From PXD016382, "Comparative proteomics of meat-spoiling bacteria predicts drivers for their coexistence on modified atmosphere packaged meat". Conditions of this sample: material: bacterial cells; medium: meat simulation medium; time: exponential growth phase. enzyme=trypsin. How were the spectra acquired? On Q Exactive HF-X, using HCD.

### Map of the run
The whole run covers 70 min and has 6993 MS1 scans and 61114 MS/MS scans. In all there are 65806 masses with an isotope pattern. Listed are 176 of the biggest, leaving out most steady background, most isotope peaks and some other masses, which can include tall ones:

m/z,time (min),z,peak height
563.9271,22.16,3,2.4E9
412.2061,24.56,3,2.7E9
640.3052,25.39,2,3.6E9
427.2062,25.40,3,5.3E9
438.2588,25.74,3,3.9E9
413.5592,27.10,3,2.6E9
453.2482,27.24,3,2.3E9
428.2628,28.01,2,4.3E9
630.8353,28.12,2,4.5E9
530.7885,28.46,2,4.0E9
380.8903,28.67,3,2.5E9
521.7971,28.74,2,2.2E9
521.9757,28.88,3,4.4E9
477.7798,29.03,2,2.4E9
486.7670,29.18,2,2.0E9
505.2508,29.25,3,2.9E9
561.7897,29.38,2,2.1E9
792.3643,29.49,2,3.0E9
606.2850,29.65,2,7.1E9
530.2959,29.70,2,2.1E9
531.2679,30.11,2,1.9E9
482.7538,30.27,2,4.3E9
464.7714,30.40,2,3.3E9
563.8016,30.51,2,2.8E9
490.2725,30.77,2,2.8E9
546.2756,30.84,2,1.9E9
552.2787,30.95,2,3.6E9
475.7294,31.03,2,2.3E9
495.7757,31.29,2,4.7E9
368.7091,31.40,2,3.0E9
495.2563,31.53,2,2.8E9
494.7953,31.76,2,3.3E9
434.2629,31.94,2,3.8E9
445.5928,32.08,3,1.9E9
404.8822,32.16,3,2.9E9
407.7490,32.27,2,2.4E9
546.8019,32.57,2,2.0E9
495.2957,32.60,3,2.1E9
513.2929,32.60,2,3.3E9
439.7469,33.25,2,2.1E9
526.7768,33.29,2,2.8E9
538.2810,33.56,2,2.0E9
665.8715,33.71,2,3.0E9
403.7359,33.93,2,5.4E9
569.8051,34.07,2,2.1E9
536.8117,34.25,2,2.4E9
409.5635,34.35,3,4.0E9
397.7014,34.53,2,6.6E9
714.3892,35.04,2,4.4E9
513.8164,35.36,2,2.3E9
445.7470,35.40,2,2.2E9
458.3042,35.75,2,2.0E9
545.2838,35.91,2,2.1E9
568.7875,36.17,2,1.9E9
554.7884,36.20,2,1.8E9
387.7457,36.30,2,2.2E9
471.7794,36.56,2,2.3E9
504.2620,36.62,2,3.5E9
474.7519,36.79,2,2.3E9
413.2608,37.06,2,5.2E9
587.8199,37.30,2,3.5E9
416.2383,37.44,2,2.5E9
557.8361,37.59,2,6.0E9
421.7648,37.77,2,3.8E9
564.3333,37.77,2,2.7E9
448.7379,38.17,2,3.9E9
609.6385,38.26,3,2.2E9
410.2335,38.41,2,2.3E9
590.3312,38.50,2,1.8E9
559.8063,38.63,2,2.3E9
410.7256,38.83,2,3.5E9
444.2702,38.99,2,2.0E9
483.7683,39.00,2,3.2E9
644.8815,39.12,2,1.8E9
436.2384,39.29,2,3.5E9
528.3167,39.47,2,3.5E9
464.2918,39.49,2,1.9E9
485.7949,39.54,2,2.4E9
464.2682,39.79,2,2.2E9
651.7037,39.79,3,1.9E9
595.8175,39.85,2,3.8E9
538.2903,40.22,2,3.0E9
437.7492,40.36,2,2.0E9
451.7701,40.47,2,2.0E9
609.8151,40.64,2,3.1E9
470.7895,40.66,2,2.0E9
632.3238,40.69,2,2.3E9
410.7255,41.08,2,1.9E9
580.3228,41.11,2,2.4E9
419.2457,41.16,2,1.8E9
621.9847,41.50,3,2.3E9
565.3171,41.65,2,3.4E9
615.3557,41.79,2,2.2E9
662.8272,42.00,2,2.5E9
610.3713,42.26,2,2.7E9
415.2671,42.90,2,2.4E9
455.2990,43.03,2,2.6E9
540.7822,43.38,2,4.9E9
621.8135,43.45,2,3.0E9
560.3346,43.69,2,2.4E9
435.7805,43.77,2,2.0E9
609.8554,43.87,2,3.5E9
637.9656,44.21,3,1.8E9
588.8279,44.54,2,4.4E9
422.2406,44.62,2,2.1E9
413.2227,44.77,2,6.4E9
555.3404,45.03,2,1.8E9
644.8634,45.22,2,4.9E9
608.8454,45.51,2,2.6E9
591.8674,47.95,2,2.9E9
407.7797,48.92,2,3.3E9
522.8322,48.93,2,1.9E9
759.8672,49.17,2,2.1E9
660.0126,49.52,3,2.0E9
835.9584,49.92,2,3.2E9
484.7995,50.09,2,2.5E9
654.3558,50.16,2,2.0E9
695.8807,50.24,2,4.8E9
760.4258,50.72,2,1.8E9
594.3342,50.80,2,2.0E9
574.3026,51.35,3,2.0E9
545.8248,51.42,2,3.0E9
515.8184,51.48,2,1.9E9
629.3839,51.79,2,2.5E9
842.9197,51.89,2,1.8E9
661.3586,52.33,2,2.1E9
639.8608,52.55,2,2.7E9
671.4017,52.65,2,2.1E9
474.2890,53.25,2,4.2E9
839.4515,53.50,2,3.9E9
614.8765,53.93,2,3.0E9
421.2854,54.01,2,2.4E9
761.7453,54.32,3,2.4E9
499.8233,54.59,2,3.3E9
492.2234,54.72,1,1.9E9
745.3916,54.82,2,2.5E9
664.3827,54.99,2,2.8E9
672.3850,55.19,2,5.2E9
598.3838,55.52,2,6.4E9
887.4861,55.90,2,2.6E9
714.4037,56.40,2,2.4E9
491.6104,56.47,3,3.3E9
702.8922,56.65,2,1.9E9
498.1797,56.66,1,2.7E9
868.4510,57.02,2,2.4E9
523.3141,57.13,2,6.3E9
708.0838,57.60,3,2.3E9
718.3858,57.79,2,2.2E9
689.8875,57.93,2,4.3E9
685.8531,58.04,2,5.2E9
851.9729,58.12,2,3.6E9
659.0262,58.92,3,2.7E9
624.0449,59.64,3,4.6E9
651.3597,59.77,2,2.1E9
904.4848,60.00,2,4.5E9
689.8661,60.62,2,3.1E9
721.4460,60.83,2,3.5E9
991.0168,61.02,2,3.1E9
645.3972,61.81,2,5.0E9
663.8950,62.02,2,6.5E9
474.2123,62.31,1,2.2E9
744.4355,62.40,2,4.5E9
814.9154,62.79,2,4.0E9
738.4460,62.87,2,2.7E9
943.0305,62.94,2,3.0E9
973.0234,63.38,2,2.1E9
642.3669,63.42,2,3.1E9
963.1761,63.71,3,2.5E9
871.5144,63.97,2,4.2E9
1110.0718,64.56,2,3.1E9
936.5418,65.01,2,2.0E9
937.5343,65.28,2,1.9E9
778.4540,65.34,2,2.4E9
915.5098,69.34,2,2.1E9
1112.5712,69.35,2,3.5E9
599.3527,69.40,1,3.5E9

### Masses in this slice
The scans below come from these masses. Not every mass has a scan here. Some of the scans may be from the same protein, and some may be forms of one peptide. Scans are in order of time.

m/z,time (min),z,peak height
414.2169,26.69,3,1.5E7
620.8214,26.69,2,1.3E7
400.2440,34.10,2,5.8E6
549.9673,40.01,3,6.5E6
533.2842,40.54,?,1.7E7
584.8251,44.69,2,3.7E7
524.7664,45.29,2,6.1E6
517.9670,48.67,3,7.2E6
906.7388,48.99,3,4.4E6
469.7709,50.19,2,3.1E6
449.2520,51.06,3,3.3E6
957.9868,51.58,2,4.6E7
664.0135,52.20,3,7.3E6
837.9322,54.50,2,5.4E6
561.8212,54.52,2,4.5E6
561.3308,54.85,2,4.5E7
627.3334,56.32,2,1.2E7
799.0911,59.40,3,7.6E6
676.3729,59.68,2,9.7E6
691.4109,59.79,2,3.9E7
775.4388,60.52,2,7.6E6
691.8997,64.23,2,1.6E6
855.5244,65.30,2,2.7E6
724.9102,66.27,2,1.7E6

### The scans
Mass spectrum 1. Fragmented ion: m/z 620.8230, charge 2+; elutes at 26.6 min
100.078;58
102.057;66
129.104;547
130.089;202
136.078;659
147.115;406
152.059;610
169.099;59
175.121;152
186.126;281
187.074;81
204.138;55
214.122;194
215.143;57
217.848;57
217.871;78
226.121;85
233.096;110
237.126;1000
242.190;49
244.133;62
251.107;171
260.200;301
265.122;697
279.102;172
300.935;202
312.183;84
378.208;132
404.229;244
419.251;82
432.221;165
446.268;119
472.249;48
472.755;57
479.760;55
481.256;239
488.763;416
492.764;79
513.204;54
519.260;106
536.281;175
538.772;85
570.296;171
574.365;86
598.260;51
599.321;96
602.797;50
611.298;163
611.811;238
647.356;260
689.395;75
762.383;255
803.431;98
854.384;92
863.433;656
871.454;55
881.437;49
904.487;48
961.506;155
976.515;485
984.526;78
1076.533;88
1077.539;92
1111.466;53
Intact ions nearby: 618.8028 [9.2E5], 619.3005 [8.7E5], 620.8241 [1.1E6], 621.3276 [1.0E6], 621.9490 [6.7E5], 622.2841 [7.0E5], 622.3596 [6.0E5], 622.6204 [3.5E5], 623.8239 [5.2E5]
Likeliest peptide: TYLTN(+0.98)KDTQR
Probability correct: 99%
Protein: Phospholipase (CKN69_10900, A0A7Z8CXG0)
Matched peaks:
Imm-Y	136.08
y1	175.12
internal LT	215.14
a2	237.13
internal N(+0.98)K	244.13
b2	265.12
b3	378.21
y3	404.23
y7^2	432.22
y8-18^2	479.76
y8^2	488.76
y4	519.26
y9^2	570.30
p-18^2	611.81
y5	647.36
y6	762.38
y7	863.43
y8	976.52

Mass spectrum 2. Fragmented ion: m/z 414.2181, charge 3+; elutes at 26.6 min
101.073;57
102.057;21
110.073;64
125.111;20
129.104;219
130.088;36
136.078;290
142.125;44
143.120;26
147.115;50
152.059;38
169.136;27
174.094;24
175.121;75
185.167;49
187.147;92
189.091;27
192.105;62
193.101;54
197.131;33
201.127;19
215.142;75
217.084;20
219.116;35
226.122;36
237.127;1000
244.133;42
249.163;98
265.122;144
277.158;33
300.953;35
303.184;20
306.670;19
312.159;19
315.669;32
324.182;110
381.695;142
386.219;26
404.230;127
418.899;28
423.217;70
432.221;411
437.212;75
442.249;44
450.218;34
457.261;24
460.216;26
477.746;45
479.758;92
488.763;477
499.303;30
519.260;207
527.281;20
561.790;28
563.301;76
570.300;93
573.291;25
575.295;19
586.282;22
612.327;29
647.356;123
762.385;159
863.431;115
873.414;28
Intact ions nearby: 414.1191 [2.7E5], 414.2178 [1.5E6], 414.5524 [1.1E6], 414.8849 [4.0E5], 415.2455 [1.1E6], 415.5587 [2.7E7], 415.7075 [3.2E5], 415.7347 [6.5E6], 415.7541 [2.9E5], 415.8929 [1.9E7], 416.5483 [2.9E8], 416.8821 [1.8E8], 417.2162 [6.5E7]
Same neutral mass as scan 1, in a different charge state and at about the same time. Recurring here: that scan's y3, y4, y5, y6, y7, y7^2, y8^2 and y9^2.
Likeliest peptide: TYLTN(+0.98)KDTQR
Probability correct: 99%
Protein: Phospholipase (CKN69_10900, A0A7Z8CXG0)
Matched peaks:
Imm-Q	101.07
Imm-Y	136.08
y1	175.12
internal LT-28	187.15
internal TN(+0.98)-28	189.09
internal LT-18	197.13
internal LT	215.14
internal TN(+0.98)	217.08
a2	237.13
internal N(+0.98)K	244.13
internal YL-28	249.16
b2	265.12
internal YL	277.16
y2	303.18
y5-17^2	315.67
y5^2	324.18
y6^2	381.70
y3-18	386.22
y3	404.23
y7-18^2	423.22
y7^2	432.22
y8-18^2	479.76
y8^2	488.76
y4	519.26
y9^2	570.30
y5	647.36
y6	762.39
y7	863.43

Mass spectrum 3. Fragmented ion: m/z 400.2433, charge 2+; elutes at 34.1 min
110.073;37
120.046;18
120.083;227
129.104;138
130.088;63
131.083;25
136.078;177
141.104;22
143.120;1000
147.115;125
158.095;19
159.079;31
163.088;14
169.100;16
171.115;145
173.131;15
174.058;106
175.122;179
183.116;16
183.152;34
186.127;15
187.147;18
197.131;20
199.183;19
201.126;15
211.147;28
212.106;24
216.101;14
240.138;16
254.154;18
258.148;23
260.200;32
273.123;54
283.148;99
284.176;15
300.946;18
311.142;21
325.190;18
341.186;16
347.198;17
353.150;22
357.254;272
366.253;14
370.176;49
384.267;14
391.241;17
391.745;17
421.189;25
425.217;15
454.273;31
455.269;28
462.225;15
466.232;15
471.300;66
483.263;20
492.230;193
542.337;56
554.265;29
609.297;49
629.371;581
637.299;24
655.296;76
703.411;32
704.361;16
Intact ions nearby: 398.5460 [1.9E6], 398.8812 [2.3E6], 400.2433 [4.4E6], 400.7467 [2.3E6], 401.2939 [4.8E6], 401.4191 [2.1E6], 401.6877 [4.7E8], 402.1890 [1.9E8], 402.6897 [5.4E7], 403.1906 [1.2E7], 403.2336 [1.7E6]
Likeliest peptide: GISANPLK
Probability correct: 99%
Protein: Phospholipase (CKN69_10900, A0A7Z8CXG0)
Matched peaks:
y1-18	129.10
y1-17	130.09
internal SA-28	131.08
a2	143.12
y1	147.12
internal SA	159.08
b2	171.12
internal IS-28	173.13
internal IS-18	183.12
internal PL-28	183.15
internal IS	201.13
internal PL	211.15
internal NP	212.11
b3-18	240.14
b3	258.15
y2	260.20
internal SAN	273.12
internal NPL	325.19
y3	357.25
internal SANP	370.18
p-18^2	391.24
b5-18	425.22
y4-17	454.27
y4	471.30
y5	542.34
y6	629.37

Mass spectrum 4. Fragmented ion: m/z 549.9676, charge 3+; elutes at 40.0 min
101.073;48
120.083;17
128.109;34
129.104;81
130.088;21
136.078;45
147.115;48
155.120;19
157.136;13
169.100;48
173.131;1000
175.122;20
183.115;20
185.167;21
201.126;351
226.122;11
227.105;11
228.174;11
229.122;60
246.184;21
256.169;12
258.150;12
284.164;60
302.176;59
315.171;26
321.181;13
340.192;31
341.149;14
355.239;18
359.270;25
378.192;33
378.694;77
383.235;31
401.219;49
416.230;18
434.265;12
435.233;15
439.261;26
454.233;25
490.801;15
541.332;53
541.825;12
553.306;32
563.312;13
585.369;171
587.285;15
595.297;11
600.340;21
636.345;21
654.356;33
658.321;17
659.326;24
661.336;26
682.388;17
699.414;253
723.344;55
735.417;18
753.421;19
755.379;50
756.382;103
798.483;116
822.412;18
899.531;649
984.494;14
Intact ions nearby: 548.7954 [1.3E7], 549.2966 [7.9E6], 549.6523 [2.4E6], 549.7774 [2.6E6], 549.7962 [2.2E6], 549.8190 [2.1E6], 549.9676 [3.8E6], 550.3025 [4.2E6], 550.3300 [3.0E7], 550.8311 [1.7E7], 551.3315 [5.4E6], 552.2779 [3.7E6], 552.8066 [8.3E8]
Likeliest peptide: VKVPTEATVC(+57.02)ELSSK
Probability correct: 90%
Protein: Phospholipase (CKN69_10900, A0A7Z8CXG0)
Matched peaks:
y1-18	129.10
y1-17	130.09
y1	147.12
b3-18^2	155.12
b2	228.17
y3	321.18
y4	434.27
y5	563.31
y12^2	661.34
y6	723.34
y7	822.41
Probable second peptide in the scan: TVTVNPELVK, 2+, precursor 550.33. Ions: b2 201.13, y2 246.18, b3 302.18, y3 359.27, y5 585.37, y6 699.41, y7 798.48, y8 899.53

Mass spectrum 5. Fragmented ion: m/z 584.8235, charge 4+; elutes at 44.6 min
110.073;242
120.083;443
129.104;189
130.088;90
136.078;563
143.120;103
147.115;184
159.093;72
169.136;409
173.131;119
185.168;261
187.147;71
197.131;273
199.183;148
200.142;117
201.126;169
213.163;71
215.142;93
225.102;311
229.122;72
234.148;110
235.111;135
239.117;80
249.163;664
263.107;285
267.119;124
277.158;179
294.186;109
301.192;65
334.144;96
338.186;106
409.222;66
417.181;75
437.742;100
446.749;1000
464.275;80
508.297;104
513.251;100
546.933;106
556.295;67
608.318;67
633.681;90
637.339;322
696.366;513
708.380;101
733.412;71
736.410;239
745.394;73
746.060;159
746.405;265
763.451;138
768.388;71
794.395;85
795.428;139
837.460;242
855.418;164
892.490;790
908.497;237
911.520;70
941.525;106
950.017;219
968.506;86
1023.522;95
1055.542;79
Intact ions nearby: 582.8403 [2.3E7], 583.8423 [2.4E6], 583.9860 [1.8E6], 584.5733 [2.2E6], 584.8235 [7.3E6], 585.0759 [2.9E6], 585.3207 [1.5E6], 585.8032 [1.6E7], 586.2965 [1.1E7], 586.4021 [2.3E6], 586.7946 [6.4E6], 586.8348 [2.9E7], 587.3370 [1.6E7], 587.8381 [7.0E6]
Likeliest peptide: VLSHPQALAQSQHFLTTEISK isolated at M+1
Probability correct: 85%
Protein: Prephenate dehydratase (pheA, A0AAW8RAB0)
Matched peaks:
Imm-H	110.07
Imm-F	120.08
y1-18	129.10
y1-17	130.09
y1	147.12
a2	185.17
b2	213.16
y2	234.15
y17^3	633.68
y11-17^2	637.34
y19^3	708.38
b7	733.41
y13^2	745.39
y15^2	837.46
y16-18^2	892.49
y17^2	950.02

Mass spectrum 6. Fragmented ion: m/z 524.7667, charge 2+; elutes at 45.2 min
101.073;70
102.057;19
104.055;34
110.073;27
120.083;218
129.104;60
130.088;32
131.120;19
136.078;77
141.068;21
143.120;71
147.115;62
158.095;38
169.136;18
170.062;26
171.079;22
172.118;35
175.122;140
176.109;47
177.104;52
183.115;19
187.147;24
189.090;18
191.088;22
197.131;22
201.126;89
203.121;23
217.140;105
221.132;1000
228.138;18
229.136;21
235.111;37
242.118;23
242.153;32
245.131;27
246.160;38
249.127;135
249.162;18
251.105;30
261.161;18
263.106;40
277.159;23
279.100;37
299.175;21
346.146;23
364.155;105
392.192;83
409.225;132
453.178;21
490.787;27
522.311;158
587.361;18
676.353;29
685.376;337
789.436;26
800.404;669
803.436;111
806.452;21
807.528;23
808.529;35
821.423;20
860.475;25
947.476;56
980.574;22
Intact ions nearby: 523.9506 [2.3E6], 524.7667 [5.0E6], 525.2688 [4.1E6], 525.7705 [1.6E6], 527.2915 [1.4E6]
Likeliest peptide: TFDYLYAR
Probability correct: 99%
Protein: ABC transporter (CKN69_08435, A0A7Z8CY07)
Matched peaks:
Imm-F	120.08
Imm-Y	136.08
y1-17	158.10
y1	175.12
a2	221.13
y2-17	229.14
internal YA	235.11
y2	246.16
b2	249.13
internal YL-28	249.16
internal DY-28	251.11
internal FD	263.11
internal YL	277.16
internal DY	279.10
b3-18	346.15
b3	364.16
y3	409.23
y4	522.31
y5	685.38
y6	800.40
y7	947.48

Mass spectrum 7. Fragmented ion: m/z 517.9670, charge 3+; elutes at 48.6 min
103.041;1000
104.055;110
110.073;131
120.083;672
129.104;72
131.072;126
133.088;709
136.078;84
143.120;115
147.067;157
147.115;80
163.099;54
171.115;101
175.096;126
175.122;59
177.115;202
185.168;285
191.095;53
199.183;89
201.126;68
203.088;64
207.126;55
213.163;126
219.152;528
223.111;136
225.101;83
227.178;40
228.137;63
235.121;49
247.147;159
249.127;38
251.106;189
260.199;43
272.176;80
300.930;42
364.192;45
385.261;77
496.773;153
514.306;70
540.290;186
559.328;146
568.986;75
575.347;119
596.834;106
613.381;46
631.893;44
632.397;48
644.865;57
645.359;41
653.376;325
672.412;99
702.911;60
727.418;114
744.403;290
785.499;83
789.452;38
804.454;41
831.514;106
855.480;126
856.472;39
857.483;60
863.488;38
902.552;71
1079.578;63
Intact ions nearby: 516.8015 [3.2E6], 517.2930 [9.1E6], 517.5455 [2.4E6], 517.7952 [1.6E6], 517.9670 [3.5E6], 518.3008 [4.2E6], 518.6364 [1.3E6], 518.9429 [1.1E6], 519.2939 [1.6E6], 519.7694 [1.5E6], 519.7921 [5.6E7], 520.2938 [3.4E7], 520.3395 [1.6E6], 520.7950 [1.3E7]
Likeliest peptide: FVLLSHQNVELPR
Probability correct: 99%
Protein: Prephenate dehydratase (pheA, A0AAW8RAB0)
Matched peaks:
Imm-H	110.07
Imm-F	120.08
y1	175.12
a2	219.15
b2	247.15
y2	272.18
y3	385.26
y8^2	496.77
y4	514.31
y9^2	540.29
y10^2	596.83
y5	613.38
y11-17^2	644.87
y11^2	653.38
y12^2	702.91
y6	727.42
y7	855.48
y9	1079.58

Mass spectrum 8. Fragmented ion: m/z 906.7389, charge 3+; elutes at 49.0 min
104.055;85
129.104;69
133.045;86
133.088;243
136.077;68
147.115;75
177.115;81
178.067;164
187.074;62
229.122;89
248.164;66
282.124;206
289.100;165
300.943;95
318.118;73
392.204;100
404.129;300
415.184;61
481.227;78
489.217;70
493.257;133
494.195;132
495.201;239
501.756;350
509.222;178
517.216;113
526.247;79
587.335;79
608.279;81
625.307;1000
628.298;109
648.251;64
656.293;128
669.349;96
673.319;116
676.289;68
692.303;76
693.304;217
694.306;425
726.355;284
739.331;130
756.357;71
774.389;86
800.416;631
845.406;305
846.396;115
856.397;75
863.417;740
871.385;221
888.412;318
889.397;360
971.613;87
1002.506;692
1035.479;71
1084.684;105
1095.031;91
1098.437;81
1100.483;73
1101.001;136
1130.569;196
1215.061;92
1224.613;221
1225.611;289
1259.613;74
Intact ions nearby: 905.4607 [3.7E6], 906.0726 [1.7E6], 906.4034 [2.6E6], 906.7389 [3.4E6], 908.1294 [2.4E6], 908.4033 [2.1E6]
Likeliest peptide: C(+57.02)QDIMTYGEVEMEGAPPMDEASKK isolated at M+2
Probability correct: 90%
Protein: VOC family protein (CKN69_03360, A0A7Z8CZS4)
Matched peaks:
Imm-M	104.06
y1-18	129.10
a1	133.05
Imm-Y	136.08
y1	147.12
b2	289.10
internal MEG	318.12
b3	404.13
a4	489.22
y9^2	501.76
b4	517.22
b5	648.25
y9	1002.51
b9	1098.44
y11	1130.57
y12	1259.61

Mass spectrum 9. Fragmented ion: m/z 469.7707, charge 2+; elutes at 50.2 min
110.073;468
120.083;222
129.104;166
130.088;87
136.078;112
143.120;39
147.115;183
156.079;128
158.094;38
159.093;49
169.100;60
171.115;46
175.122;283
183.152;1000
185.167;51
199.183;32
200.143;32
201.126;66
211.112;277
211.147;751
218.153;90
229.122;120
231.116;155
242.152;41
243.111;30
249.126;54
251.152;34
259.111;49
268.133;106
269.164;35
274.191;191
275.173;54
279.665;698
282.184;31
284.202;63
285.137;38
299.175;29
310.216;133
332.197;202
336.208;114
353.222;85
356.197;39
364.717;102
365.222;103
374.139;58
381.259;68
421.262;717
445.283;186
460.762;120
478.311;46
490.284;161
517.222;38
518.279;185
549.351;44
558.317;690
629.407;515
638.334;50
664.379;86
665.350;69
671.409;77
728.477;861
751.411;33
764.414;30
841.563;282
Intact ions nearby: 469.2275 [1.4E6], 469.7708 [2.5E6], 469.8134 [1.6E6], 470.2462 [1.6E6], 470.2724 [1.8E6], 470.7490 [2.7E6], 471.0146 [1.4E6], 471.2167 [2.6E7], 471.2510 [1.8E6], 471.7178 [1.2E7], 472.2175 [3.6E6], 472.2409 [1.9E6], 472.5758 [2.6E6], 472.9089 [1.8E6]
Likeliest peptide: LN(-17.03)GLHFVR
Probability correct: 75%
Protein: UPF0298 protein MX635_04675 (MX635_04675, A0AAW8R8K3), if the peptide is right
Matched peaks:
Imm-H	110.07
Imm-F	120.08
internal GL-28	143.12
y1-17	158.09
internal GL	171.12
y1	175.12
b2	211.11
internal LH	251.15
b3	268.13
y2	274.19
y4^2	279.67
internal HF	285.14
y5^2	336.21
y6^2	364.72
y3	421.26
p-18^2	460.76
a5	490.28
b5	518.28
y4	558.32
b6	665.35
y5	671.41
b7	764.41

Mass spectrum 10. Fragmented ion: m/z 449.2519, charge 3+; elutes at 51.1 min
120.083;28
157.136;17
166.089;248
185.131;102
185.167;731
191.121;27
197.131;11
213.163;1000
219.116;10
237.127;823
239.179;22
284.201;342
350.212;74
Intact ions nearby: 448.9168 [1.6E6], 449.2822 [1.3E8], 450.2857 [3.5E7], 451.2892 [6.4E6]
Likeliest peptide: not identified

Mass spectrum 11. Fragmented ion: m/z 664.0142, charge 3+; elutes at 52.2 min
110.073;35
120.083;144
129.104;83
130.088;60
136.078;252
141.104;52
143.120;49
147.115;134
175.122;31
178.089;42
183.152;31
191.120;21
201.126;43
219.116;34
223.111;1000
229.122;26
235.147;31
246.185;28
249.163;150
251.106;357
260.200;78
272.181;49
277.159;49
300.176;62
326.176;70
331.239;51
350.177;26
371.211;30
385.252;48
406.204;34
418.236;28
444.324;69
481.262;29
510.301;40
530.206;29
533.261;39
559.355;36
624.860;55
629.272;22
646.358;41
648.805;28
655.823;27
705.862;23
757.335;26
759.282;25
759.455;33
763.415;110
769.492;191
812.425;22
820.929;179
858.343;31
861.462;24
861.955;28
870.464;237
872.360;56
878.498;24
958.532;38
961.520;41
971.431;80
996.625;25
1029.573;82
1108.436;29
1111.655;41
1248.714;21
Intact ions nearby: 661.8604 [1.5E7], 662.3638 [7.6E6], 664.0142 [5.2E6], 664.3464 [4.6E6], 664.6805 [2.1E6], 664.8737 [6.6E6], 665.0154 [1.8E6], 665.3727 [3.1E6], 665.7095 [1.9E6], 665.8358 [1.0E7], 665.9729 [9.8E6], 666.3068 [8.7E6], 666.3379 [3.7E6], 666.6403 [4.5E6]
Likeliest peptide: SYVDGGYHDNIPIDLAIK
Probability correct: 99%
Protein: Phospholipase (CKN69_10900, A0A7Z8CXG0)
Matched peaks:
Imm-H	110.07
y1-18	129.10
y1-17	130.09
Imm-Y	136.08
y1	147.12
internal ID-28	201.13
a2	223.11
internal ID	229.12
b2	251.11
y2	260.20
internal PID	326.18
y3	331.24
b3	350.18
y7^2	385.25
y4	444.32
internal PIDLA	510.30
internal YHDN	530.21
y5	559.36
y11^2	624.86
y14^2	763.42
y7	769.49
y15^2	820.93
y16-18^2	861.46
y16-17^2	861.96
y16^2	870.46
y9	996.63
y10	1111.66
y11	1248.71

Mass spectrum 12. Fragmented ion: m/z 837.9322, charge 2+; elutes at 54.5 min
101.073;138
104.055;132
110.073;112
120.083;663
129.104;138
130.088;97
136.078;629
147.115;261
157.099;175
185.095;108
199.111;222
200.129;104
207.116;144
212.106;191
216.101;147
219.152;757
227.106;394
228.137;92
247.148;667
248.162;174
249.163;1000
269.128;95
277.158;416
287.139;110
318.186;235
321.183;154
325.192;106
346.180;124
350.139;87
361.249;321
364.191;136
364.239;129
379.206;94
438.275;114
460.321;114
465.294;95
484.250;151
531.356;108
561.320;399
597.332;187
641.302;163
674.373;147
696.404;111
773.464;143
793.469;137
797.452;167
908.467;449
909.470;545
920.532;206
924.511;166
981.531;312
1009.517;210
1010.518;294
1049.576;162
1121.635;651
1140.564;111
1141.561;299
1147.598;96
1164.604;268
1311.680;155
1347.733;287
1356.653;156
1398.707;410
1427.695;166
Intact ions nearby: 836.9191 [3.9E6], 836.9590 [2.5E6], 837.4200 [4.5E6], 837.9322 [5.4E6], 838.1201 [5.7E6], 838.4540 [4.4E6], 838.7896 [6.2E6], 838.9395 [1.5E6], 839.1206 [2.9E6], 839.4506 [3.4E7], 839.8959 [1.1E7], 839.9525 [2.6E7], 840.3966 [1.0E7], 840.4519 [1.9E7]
Likeliest peptide: IYSFDEFNQAVLTK
Probability correct: 60%
Alternative assignments: IYSFDEFNQAVITK, 35%
Leucine and isoleucine cannot be told apart here.
Protein: Phospholipase (CKN69_10900, A0A7Z8CXG0)
Matched peaks, taking the likeliest candidate:
Imm-Q	101.07
Imm-F	120.08
y1-18	129.10
y1-17	130.09
Imm-Y	136.08
y1	147.12
y2	248.16
a2	249.16
b2	277.16
b3-18	346.18
internal SFD	350.14
y3	361.25
b3	364.19
y4	460.32
y5	531.36
y7	773.46
y8	920.53
y9	1049.58
y10	1164.60
y11	1311.68
y12	1398.71
b12	1427.70
Probable second peptide in the scan: FVASQMTPAVFDTMK, 2+, precursor 836.92. Ions: b2 247.15, b3 318.19, y3 379.21, y5 641.30, y8 908.47, y9 1009.52, y10 1140.56

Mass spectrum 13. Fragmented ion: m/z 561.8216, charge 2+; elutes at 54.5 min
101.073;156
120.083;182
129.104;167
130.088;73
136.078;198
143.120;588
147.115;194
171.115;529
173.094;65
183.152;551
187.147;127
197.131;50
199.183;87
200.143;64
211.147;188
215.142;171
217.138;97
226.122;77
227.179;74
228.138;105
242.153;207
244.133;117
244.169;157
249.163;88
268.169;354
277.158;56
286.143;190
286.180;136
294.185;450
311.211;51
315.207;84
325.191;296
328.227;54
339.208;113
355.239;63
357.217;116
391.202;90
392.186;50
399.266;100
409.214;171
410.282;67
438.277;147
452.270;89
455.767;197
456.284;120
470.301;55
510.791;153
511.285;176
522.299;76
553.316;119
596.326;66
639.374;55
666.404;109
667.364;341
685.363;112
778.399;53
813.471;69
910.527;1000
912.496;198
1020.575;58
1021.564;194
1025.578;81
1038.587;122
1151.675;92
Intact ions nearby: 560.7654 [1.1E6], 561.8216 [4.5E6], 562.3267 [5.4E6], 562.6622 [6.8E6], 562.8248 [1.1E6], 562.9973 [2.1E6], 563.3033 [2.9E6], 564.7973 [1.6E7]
Likeliest peptide: PLNIYLN(+0.98)FK
Probability correct: 99%
Protein: VOC family protein (CKN69_03360, A0A7Z8CZS4)
Matched peaks:
Imm-F	120.08
y1-18	129.10
y1-17	130.09
Imm-Y	136.08
y1	147.12
a2	183.15
b2	211.15
y2-17	277.16
y2	294.19
b3	325.19
y3-18	391.20
y3-17	392.19
y3	409.21
a4	410.28
b4	438.28
y4	522.30
y5	685.36
y7	912.50
y8	1025.58

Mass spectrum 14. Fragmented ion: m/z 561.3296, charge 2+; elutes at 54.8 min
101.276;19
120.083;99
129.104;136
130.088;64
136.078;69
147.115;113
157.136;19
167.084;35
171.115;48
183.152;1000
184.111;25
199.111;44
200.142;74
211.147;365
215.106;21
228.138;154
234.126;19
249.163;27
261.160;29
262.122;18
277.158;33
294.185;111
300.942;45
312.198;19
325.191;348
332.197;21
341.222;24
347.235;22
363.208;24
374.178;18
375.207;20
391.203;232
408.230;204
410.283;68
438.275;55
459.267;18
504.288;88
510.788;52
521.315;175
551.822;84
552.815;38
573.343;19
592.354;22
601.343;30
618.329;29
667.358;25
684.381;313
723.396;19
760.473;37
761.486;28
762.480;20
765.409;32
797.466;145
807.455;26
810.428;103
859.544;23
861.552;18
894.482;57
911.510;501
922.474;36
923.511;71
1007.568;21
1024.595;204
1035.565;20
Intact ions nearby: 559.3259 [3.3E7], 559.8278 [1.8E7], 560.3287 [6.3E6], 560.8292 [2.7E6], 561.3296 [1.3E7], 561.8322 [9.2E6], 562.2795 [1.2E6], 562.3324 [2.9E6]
Against scan 13, the neutral mass is about 0.98 Da lighter. Recurring here: scan 13's b2, b3, b4, y1 and y2. Moved by the same mass: that scan's y3 to 408.23, y4 to 521.32, y5 to 684.38, y7 to 911.51, y8 to 1024.60.
Likeliest peptide: PLNIYLNFK
Probability correct: 99%
Protein: VOC family protein (CKN69_03360, A0A7Z8CZS4)
Matched peaks:
Imm-F	120.08
y1-18	129.10
y1-17	130.09
Imm-Y	136.08
y1	147.12
a2	183.15
internal LN-28	200.14
b2	211.15
internal LN	228.14
internal NF-28	234.13
y4^2	261.16
internal NF	262.12
y2-17	277.16
y2	294.19
b3	325.19
internal LNI	341.22
internal LNF	375.21
y3-17	391.20
y3	408.23
a4	410.28
b4	438.28
y4-17	504.29
y4	521.32
p-17^2	552.82
a5	573.34
b5	601.34
y5-17	667.36
y5	684.38
y6	797.47
y7-17	894.48
y7	911.51
y8-17	1007.57
y8	1024.60
Probable second peptide in the scan: TPLSMFLANK, 2+, precursor 561.31. Ions: b2 199.11, b3 312.20, y3 332.20, y5 592.35, y6 723.40, y7 810.43, y8 923.51

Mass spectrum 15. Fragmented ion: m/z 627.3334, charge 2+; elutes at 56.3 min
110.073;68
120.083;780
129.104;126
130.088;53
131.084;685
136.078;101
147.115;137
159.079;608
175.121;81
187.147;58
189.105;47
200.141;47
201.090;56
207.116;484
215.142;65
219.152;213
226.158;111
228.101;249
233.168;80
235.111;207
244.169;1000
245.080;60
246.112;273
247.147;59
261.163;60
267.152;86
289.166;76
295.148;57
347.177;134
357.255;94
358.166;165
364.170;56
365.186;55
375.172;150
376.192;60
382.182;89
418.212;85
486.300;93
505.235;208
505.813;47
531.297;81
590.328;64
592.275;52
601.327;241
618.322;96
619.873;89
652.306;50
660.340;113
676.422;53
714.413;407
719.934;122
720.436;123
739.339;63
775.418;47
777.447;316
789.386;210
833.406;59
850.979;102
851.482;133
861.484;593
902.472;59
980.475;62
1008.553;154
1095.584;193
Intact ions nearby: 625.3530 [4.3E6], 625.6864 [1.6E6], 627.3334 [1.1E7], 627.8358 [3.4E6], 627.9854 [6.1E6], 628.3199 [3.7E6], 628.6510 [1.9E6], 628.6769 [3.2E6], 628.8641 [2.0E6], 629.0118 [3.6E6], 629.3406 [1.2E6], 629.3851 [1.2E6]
Likeliest peptide: SASFFLDEIPK
Probability correct: 99%
Protein: Phospholipase (CKN69_10900, A0A7Z8CXG0)
Matched peaks:
Imm-F	120.08
y1-18	129.10
y1-17	130.09
a2	131.08
y1	147.12
b2	159.08
internal SF-28	207.12
y2-18	226.16
b3-18	228.10
internal FL-28	233.17
internal SF	235.11
y2	244.17
internal DE	245.08
b3	246.11
internal FL	261.16
internal FF-28	267.15
internal FF	295.15
y3	357.26
internal LDE	358.17
internal SFF-18	364.17
b4-18	375.17
internal FLD	376.19
internal SFF	382.18
y4	486.30
internal FLDE	505.24
y5	601.33
p-18^2	618.32
y6	714.41
y7	861.48
y8	1008.55
y9	1095.58
Probable second peptide in the scan: YQHYLQFLEEIENR, 3+, precursor 627.99. Ions: y1 175.12, y2 289.17, y3 418.21, y4 531.30, y5 660.34, y6 789.39, b6 833.41, y7 902.47, b7 980.48

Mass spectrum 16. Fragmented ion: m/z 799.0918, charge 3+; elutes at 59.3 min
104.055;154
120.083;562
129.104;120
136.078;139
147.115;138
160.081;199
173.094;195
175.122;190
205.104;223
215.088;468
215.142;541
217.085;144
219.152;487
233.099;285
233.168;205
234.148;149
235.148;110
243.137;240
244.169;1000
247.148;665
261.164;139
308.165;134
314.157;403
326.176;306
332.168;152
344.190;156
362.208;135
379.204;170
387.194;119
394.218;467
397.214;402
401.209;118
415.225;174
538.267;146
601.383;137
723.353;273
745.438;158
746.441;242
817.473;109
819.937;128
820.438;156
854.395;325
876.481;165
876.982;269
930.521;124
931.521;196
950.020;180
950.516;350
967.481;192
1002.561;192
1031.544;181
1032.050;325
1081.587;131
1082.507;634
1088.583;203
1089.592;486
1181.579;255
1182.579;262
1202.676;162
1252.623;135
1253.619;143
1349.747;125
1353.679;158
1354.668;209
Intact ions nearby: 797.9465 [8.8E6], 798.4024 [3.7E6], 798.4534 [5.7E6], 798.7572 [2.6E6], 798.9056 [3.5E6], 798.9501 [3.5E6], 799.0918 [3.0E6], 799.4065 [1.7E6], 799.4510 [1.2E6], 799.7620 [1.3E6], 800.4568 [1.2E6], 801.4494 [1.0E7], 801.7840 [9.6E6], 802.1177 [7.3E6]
Likeliest peptide: MTVYFLEQLEQHQASLLQSK isolated at M+2
Probability correct: 90%
Protein: Phospholipase (CKN69_10900, A0A7Z8CXG0)
Matched peaks:
Imm-M	104.06
Imm-F	120.08
y1-18	129.10
Imm-Y	136.08
y1	147.12
y3-17^2	173.09
a2	205.10
b2-18	215.09
b2	233.10
y2	234.15
b3-18	314.16
b3	332.17
y3	362.21
y14^2	819.94
y14^2 isotope	820.44
y15^2	876.48
y15^2 isotope	876.98
y16^2	950.02
y16^2 isotope	950.52
y17^2	1031.54
y17^2 isotope	1032.05

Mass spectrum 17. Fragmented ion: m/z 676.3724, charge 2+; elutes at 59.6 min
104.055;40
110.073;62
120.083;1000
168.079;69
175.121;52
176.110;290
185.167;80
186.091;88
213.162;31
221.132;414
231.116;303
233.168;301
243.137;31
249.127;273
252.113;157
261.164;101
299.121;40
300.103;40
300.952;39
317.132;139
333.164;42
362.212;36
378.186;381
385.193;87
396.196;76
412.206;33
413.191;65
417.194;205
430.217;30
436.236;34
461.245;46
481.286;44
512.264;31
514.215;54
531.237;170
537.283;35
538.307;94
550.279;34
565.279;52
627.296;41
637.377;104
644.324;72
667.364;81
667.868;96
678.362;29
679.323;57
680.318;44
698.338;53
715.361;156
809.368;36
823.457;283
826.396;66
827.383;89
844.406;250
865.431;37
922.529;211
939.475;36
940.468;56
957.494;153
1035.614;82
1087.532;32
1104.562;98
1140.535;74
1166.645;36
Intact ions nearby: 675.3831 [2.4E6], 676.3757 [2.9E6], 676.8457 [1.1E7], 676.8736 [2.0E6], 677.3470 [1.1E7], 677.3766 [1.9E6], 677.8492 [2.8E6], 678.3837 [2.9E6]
Likeliest peptide: QGMIVWVYSLR
Probability correct: 99%
Protein: UPF0298 protein MX635_04675 (MX635_04675, A0AAW8R8K3)
Matched peaks:
Imm-M	104.06
b2-18	168.08
y1	175.12
b2	186.09
b3-18	299.12
b3-17	300.10
b3	317.13
b4-18	412.21
b4-17	413.19
b4	430.22
b5-17	512.26
y4	538.31
y5	637.38
p-18^2	667.36
p-18^2 isotope	667.87
b6-17	698.34
b6	715.36
y6	823.46
y7	922.53
y8	1035.61
y9	1166.65
Probable second peptide in the scan: FTFIEAINHNF, 2+, precursor 676.85. Ions: b2 249.13, b3 396.20, y3 417.19, y4 531.24, y5 644.32, y7 844.41, y8 957.49, y9 1104.56

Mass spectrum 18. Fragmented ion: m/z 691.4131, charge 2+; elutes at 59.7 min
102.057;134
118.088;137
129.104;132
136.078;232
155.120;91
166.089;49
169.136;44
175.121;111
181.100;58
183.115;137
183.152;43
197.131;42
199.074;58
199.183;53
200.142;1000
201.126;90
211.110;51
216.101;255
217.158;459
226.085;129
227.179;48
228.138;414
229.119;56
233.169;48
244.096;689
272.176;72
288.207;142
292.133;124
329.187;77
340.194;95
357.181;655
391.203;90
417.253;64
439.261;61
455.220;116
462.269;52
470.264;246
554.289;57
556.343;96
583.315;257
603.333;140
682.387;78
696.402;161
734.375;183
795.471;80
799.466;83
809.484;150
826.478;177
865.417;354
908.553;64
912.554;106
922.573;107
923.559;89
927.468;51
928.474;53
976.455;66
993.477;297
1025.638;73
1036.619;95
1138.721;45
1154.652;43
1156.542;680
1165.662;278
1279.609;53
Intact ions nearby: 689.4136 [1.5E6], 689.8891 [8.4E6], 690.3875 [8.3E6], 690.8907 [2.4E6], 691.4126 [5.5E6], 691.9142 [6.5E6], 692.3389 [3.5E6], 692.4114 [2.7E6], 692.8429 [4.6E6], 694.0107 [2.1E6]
Likeliest peptide: NELLLKDPLEVV
Probability correct: 99%
Protein: UPF0298 protein MX635_04675 (MX635_04675, A0AAW8R8K3)
Matched peaks:
Imm-E	102.06
y1	118.09
a2	216.10
y2	217.16
b2-18	226.09
b2	244.10
a3	329.19
internal PLE	340.19
b3	357.18
internal PLEV	439.26
internal DPLE	455.22
b8^2	462.27
b4	470.26
y5	556.34
y7	799.47
b7	826.48
y8	912.55
y9	1025.64
b9	1036.62
y10	1138.72
b10	1165.66

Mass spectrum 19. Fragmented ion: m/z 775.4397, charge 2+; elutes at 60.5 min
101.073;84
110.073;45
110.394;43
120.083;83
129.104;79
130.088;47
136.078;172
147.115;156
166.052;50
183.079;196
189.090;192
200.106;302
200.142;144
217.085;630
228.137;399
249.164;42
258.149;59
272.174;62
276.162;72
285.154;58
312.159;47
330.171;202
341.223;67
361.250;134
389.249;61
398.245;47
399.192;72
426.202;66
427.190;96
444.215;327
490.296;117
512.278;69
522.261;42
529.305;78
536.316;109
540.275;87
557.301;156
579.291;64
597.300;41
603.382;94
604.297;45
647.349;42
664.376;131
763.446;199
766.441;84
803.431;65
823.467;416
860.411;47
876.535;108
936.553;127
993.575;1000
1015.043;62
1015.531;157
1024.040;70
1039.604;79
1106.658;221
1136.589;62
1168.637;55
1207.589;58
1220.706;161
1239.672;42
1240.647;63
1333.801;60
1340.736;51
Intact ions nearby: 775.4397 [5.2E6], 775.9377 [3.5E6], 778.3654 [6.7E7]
Likeliest peptide: SELNIGLGYLETLK
Probability correct: 99%
Protein: Phospholipase (CKN69_10900, A0A7Z8CXG0)
Matched peaks:
y1-18	129.10
y1-17	130.09
Imm-Y	136.08
y1	147.12
a2	189.09
internal LN-28	200.14
b2	217.09
internal LN	228.14
b3-18	312.16
b3	330.17
internal LNI	341.22
y3	361.25
internal LNIG	398.25
b4-18	426.20
b4-17	427.19
b4	444.22
y4	490.30
a5	529.31
b5-17	540.28
b5	557.30
b6-17	597.30
y5	603.38
y6	766.44
y7	823.47
y8	936.55
y9	993.58
y10	1106.66
y11	1220.71
y12	1333.80

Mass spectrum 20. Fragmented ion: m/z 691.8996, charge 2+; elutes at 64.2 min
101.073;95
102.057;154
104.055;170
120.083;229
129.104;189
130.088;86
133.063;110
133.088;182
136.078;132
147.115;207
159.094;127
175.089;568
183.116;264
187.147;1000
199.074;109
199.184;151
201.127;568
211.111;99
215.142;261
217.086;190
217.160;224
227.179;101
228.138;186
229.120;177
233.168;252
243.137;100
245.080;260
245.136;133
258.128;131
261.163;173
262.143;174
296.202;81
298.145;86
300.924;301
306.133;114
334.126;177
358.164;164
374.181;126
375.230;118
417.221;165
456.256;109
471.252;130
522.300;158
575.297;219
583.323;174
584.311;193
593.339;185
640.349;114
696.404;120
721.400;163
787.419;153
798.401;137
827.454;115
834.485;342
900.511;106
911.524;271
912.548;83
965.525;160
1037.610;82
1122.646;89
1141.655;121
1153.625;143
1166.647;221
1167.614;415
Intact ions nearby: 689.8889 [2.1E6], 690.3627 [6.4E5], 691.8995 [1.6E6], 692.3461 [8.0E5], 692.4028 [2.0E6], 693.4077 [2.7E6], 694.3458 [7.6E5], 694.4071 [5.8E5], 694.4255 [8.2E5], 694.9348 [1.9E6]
Relative to scan 18, the neutral mass is about 0.97 Da heavier. Recurring here: scan 18's y2 and y8. Moved by the same mass: scan 18's b3 to 358.16, b7 to 827.45, b9 to 1037.61, b10 to 1166.65.
Likeliest peptide: N(+0.98)ELLLKDPLEVV
Probability correct: 70%
Protein: UPF0298 protein MX635_04675 (MX635_04675, A0AAW8R8K3), if the peptide is right
Matched peaks:
Imm-E	102.06
a2	217.09
y2	217.16
b2	245.08
b3	358.16
b4	471.25
b7	827.45
y8	912.55
b9	1037.61
b10	1166.65

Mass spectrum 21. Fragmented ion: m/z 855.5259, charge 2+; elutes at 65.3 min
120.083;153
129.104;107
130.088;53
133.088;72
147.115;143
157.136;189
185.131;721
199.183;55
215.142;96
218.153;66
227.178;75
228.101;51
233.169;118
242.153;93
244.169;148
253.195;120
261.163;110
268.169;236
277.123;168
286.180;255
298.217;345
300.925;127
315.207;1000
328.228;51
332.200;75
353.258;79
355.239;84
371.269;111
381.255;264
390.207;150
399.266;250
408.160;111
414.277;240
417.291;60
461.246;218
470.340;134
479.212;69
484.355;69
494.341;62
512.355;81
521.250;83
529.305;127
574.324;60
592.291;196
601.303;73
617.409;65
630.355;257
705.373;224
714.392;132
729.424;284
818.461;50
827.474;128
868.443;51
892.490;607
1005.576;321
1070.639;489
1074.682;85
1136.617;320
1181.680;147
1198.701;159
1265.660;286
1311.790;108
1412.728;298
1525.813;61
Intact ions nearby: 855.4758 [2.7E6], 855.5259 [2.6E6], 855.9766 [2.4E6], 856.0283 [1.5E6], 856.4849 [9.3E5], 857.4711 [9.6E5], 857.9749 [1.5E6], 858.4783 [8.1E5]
Likeliest peptide: LATLIQPADAVFLLPK
Probability correct: 99%
Protein: ABC transporter (CKN69_08435, A0A7Z8CY07)
Matched peaks:
Imm-F	120.08
y1-18	129.10
y1-17	130.09
y1	147.12
a2	157.14
b2	185.13
y2	244.17
b3-18	268.17
b3	286.18
internal TLI	328.23
internal LIQ	355.24
a4	371.27
b4-18	381.26
b4	399.27
y4	470.34
a5	484.36
b5-18	494.34
b5	512.36
internal PADAVF	601.30
y5	617.41
y10	1070.64
y11-17	1181.68
y11	1198.70
y12	1311.79
Probable second peptide in the scan: IAIFEMLYVTDVPAK, 2+, precursor 855.48. Ions: y2 218.15, b3 298.22, y3 315.21, y4 414.28, y5 529.31, y6 630.36, b6 705.37, y7 729.42, b7 818.46, y8 892.49, y9 1005.58, y10 1136.62, y11 1265.66, y12 1412.73, y13 1525.81

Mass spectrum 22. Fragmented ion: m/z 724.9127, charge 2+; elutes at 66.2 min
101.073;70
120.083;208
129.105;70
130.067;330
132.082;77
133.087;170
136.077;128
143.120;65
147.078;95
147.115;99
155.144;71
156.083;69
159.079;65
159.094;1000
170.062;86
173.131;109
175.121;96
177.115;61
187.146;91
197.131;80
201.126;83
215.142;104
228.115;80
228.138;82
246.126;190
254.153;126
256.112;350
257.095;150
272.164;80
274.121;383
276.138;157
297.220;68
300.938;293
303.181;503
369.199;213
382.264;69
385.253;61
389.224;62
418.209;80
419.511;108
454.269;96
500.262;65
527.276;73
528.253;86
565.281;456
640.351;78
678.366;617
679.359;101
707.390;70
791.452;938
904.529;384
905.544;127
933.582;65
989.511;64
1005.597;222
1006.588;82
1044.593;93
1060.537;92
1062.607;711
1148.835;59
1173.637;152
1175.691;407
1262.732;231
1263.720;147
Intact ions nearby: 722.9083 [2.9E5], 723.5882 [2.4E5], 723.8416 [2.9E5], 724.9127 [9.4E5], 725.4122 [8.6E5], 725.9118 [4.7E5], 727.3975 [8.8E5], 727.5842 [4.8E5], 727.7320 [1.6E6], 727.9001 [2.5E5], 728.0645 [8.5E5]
Likeliest peptide: WSLGTILLFDGAR
Probability correct: 99%
Protein: Phospholipase (CKN69_10900, A0A7Z8CXG0)
Matched peaks:
Imm-F	120.08
internal GT	159.08
Imm-W	159.09
internal SL-28	173.13
y1	175.12
internal TI-28	187.15
internal TI-18	197.13
internal SL	201.13
internal TI	215.14
a2	246.13
internal LGT-18	254.15
b2-18	256.11
internal LGT	272.16
b2	274.12
y3	303.18
b3-18	369.20
y4	418.21
y5	565.28
b6-18	640.35
y6	678.37
y7	791.45
y8	904.53
y9	1005.60
y10-18	1044.59
y10	1062.61
y11	1175.69
y12	1262.73

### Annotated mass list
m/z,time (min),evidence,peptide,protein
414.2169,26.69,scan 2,TYLTN(+0.98)KDTQR,Phospholipase (A0A7Z8CXG0)
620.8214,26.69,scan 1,TYLTN(+0.98)KDTQR,Phospholipase (A0A7Z8CXG0)
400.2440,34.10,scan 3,GISANPLK,Phospholipase (A0A7Z8CXG0)
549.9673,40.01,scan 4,VKVPTEATVC(+57.02)ELSSK,Phospholipase (A0A7Z8CXG0)
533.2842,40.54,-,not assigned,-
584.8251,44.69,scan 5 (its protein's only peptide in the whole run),VLSHPQALAQSQHFLTTEISK isolated at M+1,pheA (rests on one peptide)
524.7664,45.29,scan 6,TFDYLYAR,ABC transporter (A0A7Z8CY07)
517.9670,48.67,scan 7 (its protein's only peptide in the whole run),FVLLSHQNVELPR,pheA (rests on one peptide)
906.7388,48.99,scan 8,C(+57.02)QDIMTYGEVEMEGAPPMDEASKK isolated at M+2,VOC family protein (A0A7Z8CZS4)
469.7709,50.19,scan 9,LN(-17.03)GLHFVR (uncertain),"UPF0298 protein MX635_04675 (A0AAW8R8K3), if the peptide is right"
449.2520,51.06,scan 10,not assigned,-
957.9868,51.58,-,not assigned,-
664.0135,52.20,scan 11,SYVDGGYHDNIPIDLAIK,Phospholipase (A0A7Z8CXG0)
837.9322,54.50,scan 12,IYSFDEFNQAVLTK (I or L uncertain),Phospholipase (A0A7Z8CXG0)
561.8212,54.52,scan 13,PLNIYLN(+0.98)FK,VOC family protein (A0A7Z8CZS4)
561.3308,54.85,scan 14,PLNIYLNFK,VOC family protein (A0A7Z8CZS4)
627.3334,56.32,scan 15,SASFFLDEIPK,Phospholipase (A0A7Z8CXG0)
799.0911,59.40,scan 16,MTVYFLEQLEQHQASLLQSK isolated at M+2,Phospholipase (A0A7Z8CXG0)
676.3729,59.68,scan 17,QGMIVWVYSLR,UPF0298 protein MX635_04675 (A0AAW8R8K3)
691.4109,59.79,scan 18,NELLLKDPLEVV,UPF0298 protein MX635_04675 (A0AAW8R8K3)
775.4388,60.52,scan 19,SELNIGLGYLETLK,Phospholipase (A0A7Z8CXG0)
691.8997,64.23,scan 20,N(+0.98)ELLLKDPLEVV (uncertain),"UPF0298 protein MX635_04675 (A0AAW8R8K3), if the peptide is right"
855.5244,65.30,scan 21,LATLIQPADAVFLLPK,ABC transporter (A0A7Z8CY07)
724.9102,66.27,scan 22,WSLGTILLFDGAR,Phospholipase (A0A7Z8CXG0)

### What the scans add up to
- Scans 1, 2, 3, 4, 11, 12, 15, 16, 19 and 22: 9 peptides of Phospholipase (CKN69_10900, A0A7Z8CXG0). These scans cover residues 106-113, 145-155, 181-198, 218-259, 301-310, 348-361 and 405-424 of its 453 residues.
- Scans 5 and 7: 2 peptides of Prephenate dehydratase (pheA, A0AAW8RAB0). These scans cover residues 102-122 and 177-189 of its 280 residues.
- Scans 6 and 21: 2 peptides of ABC transporter (CKN69_08435, A0A7Z8CY07). These scans cover residues 76-91 and 269-276 of its 410 residues.
- Scans 8, 13 and 14: 2 peptides of VOC family protein (CKN69_03360, A0A7Z8CZS4). These scans cover residues 2-10 and 28-51 of its 136 residues.
- Scans 17 and 18: 2 peptides of UPF0298 protein MX635_04675 (MX635_04675, A0AAW8R8K3). These scans cover residues 9-19 and 103-114 of its 115 residues. Scans 9 and 20 may belong here too.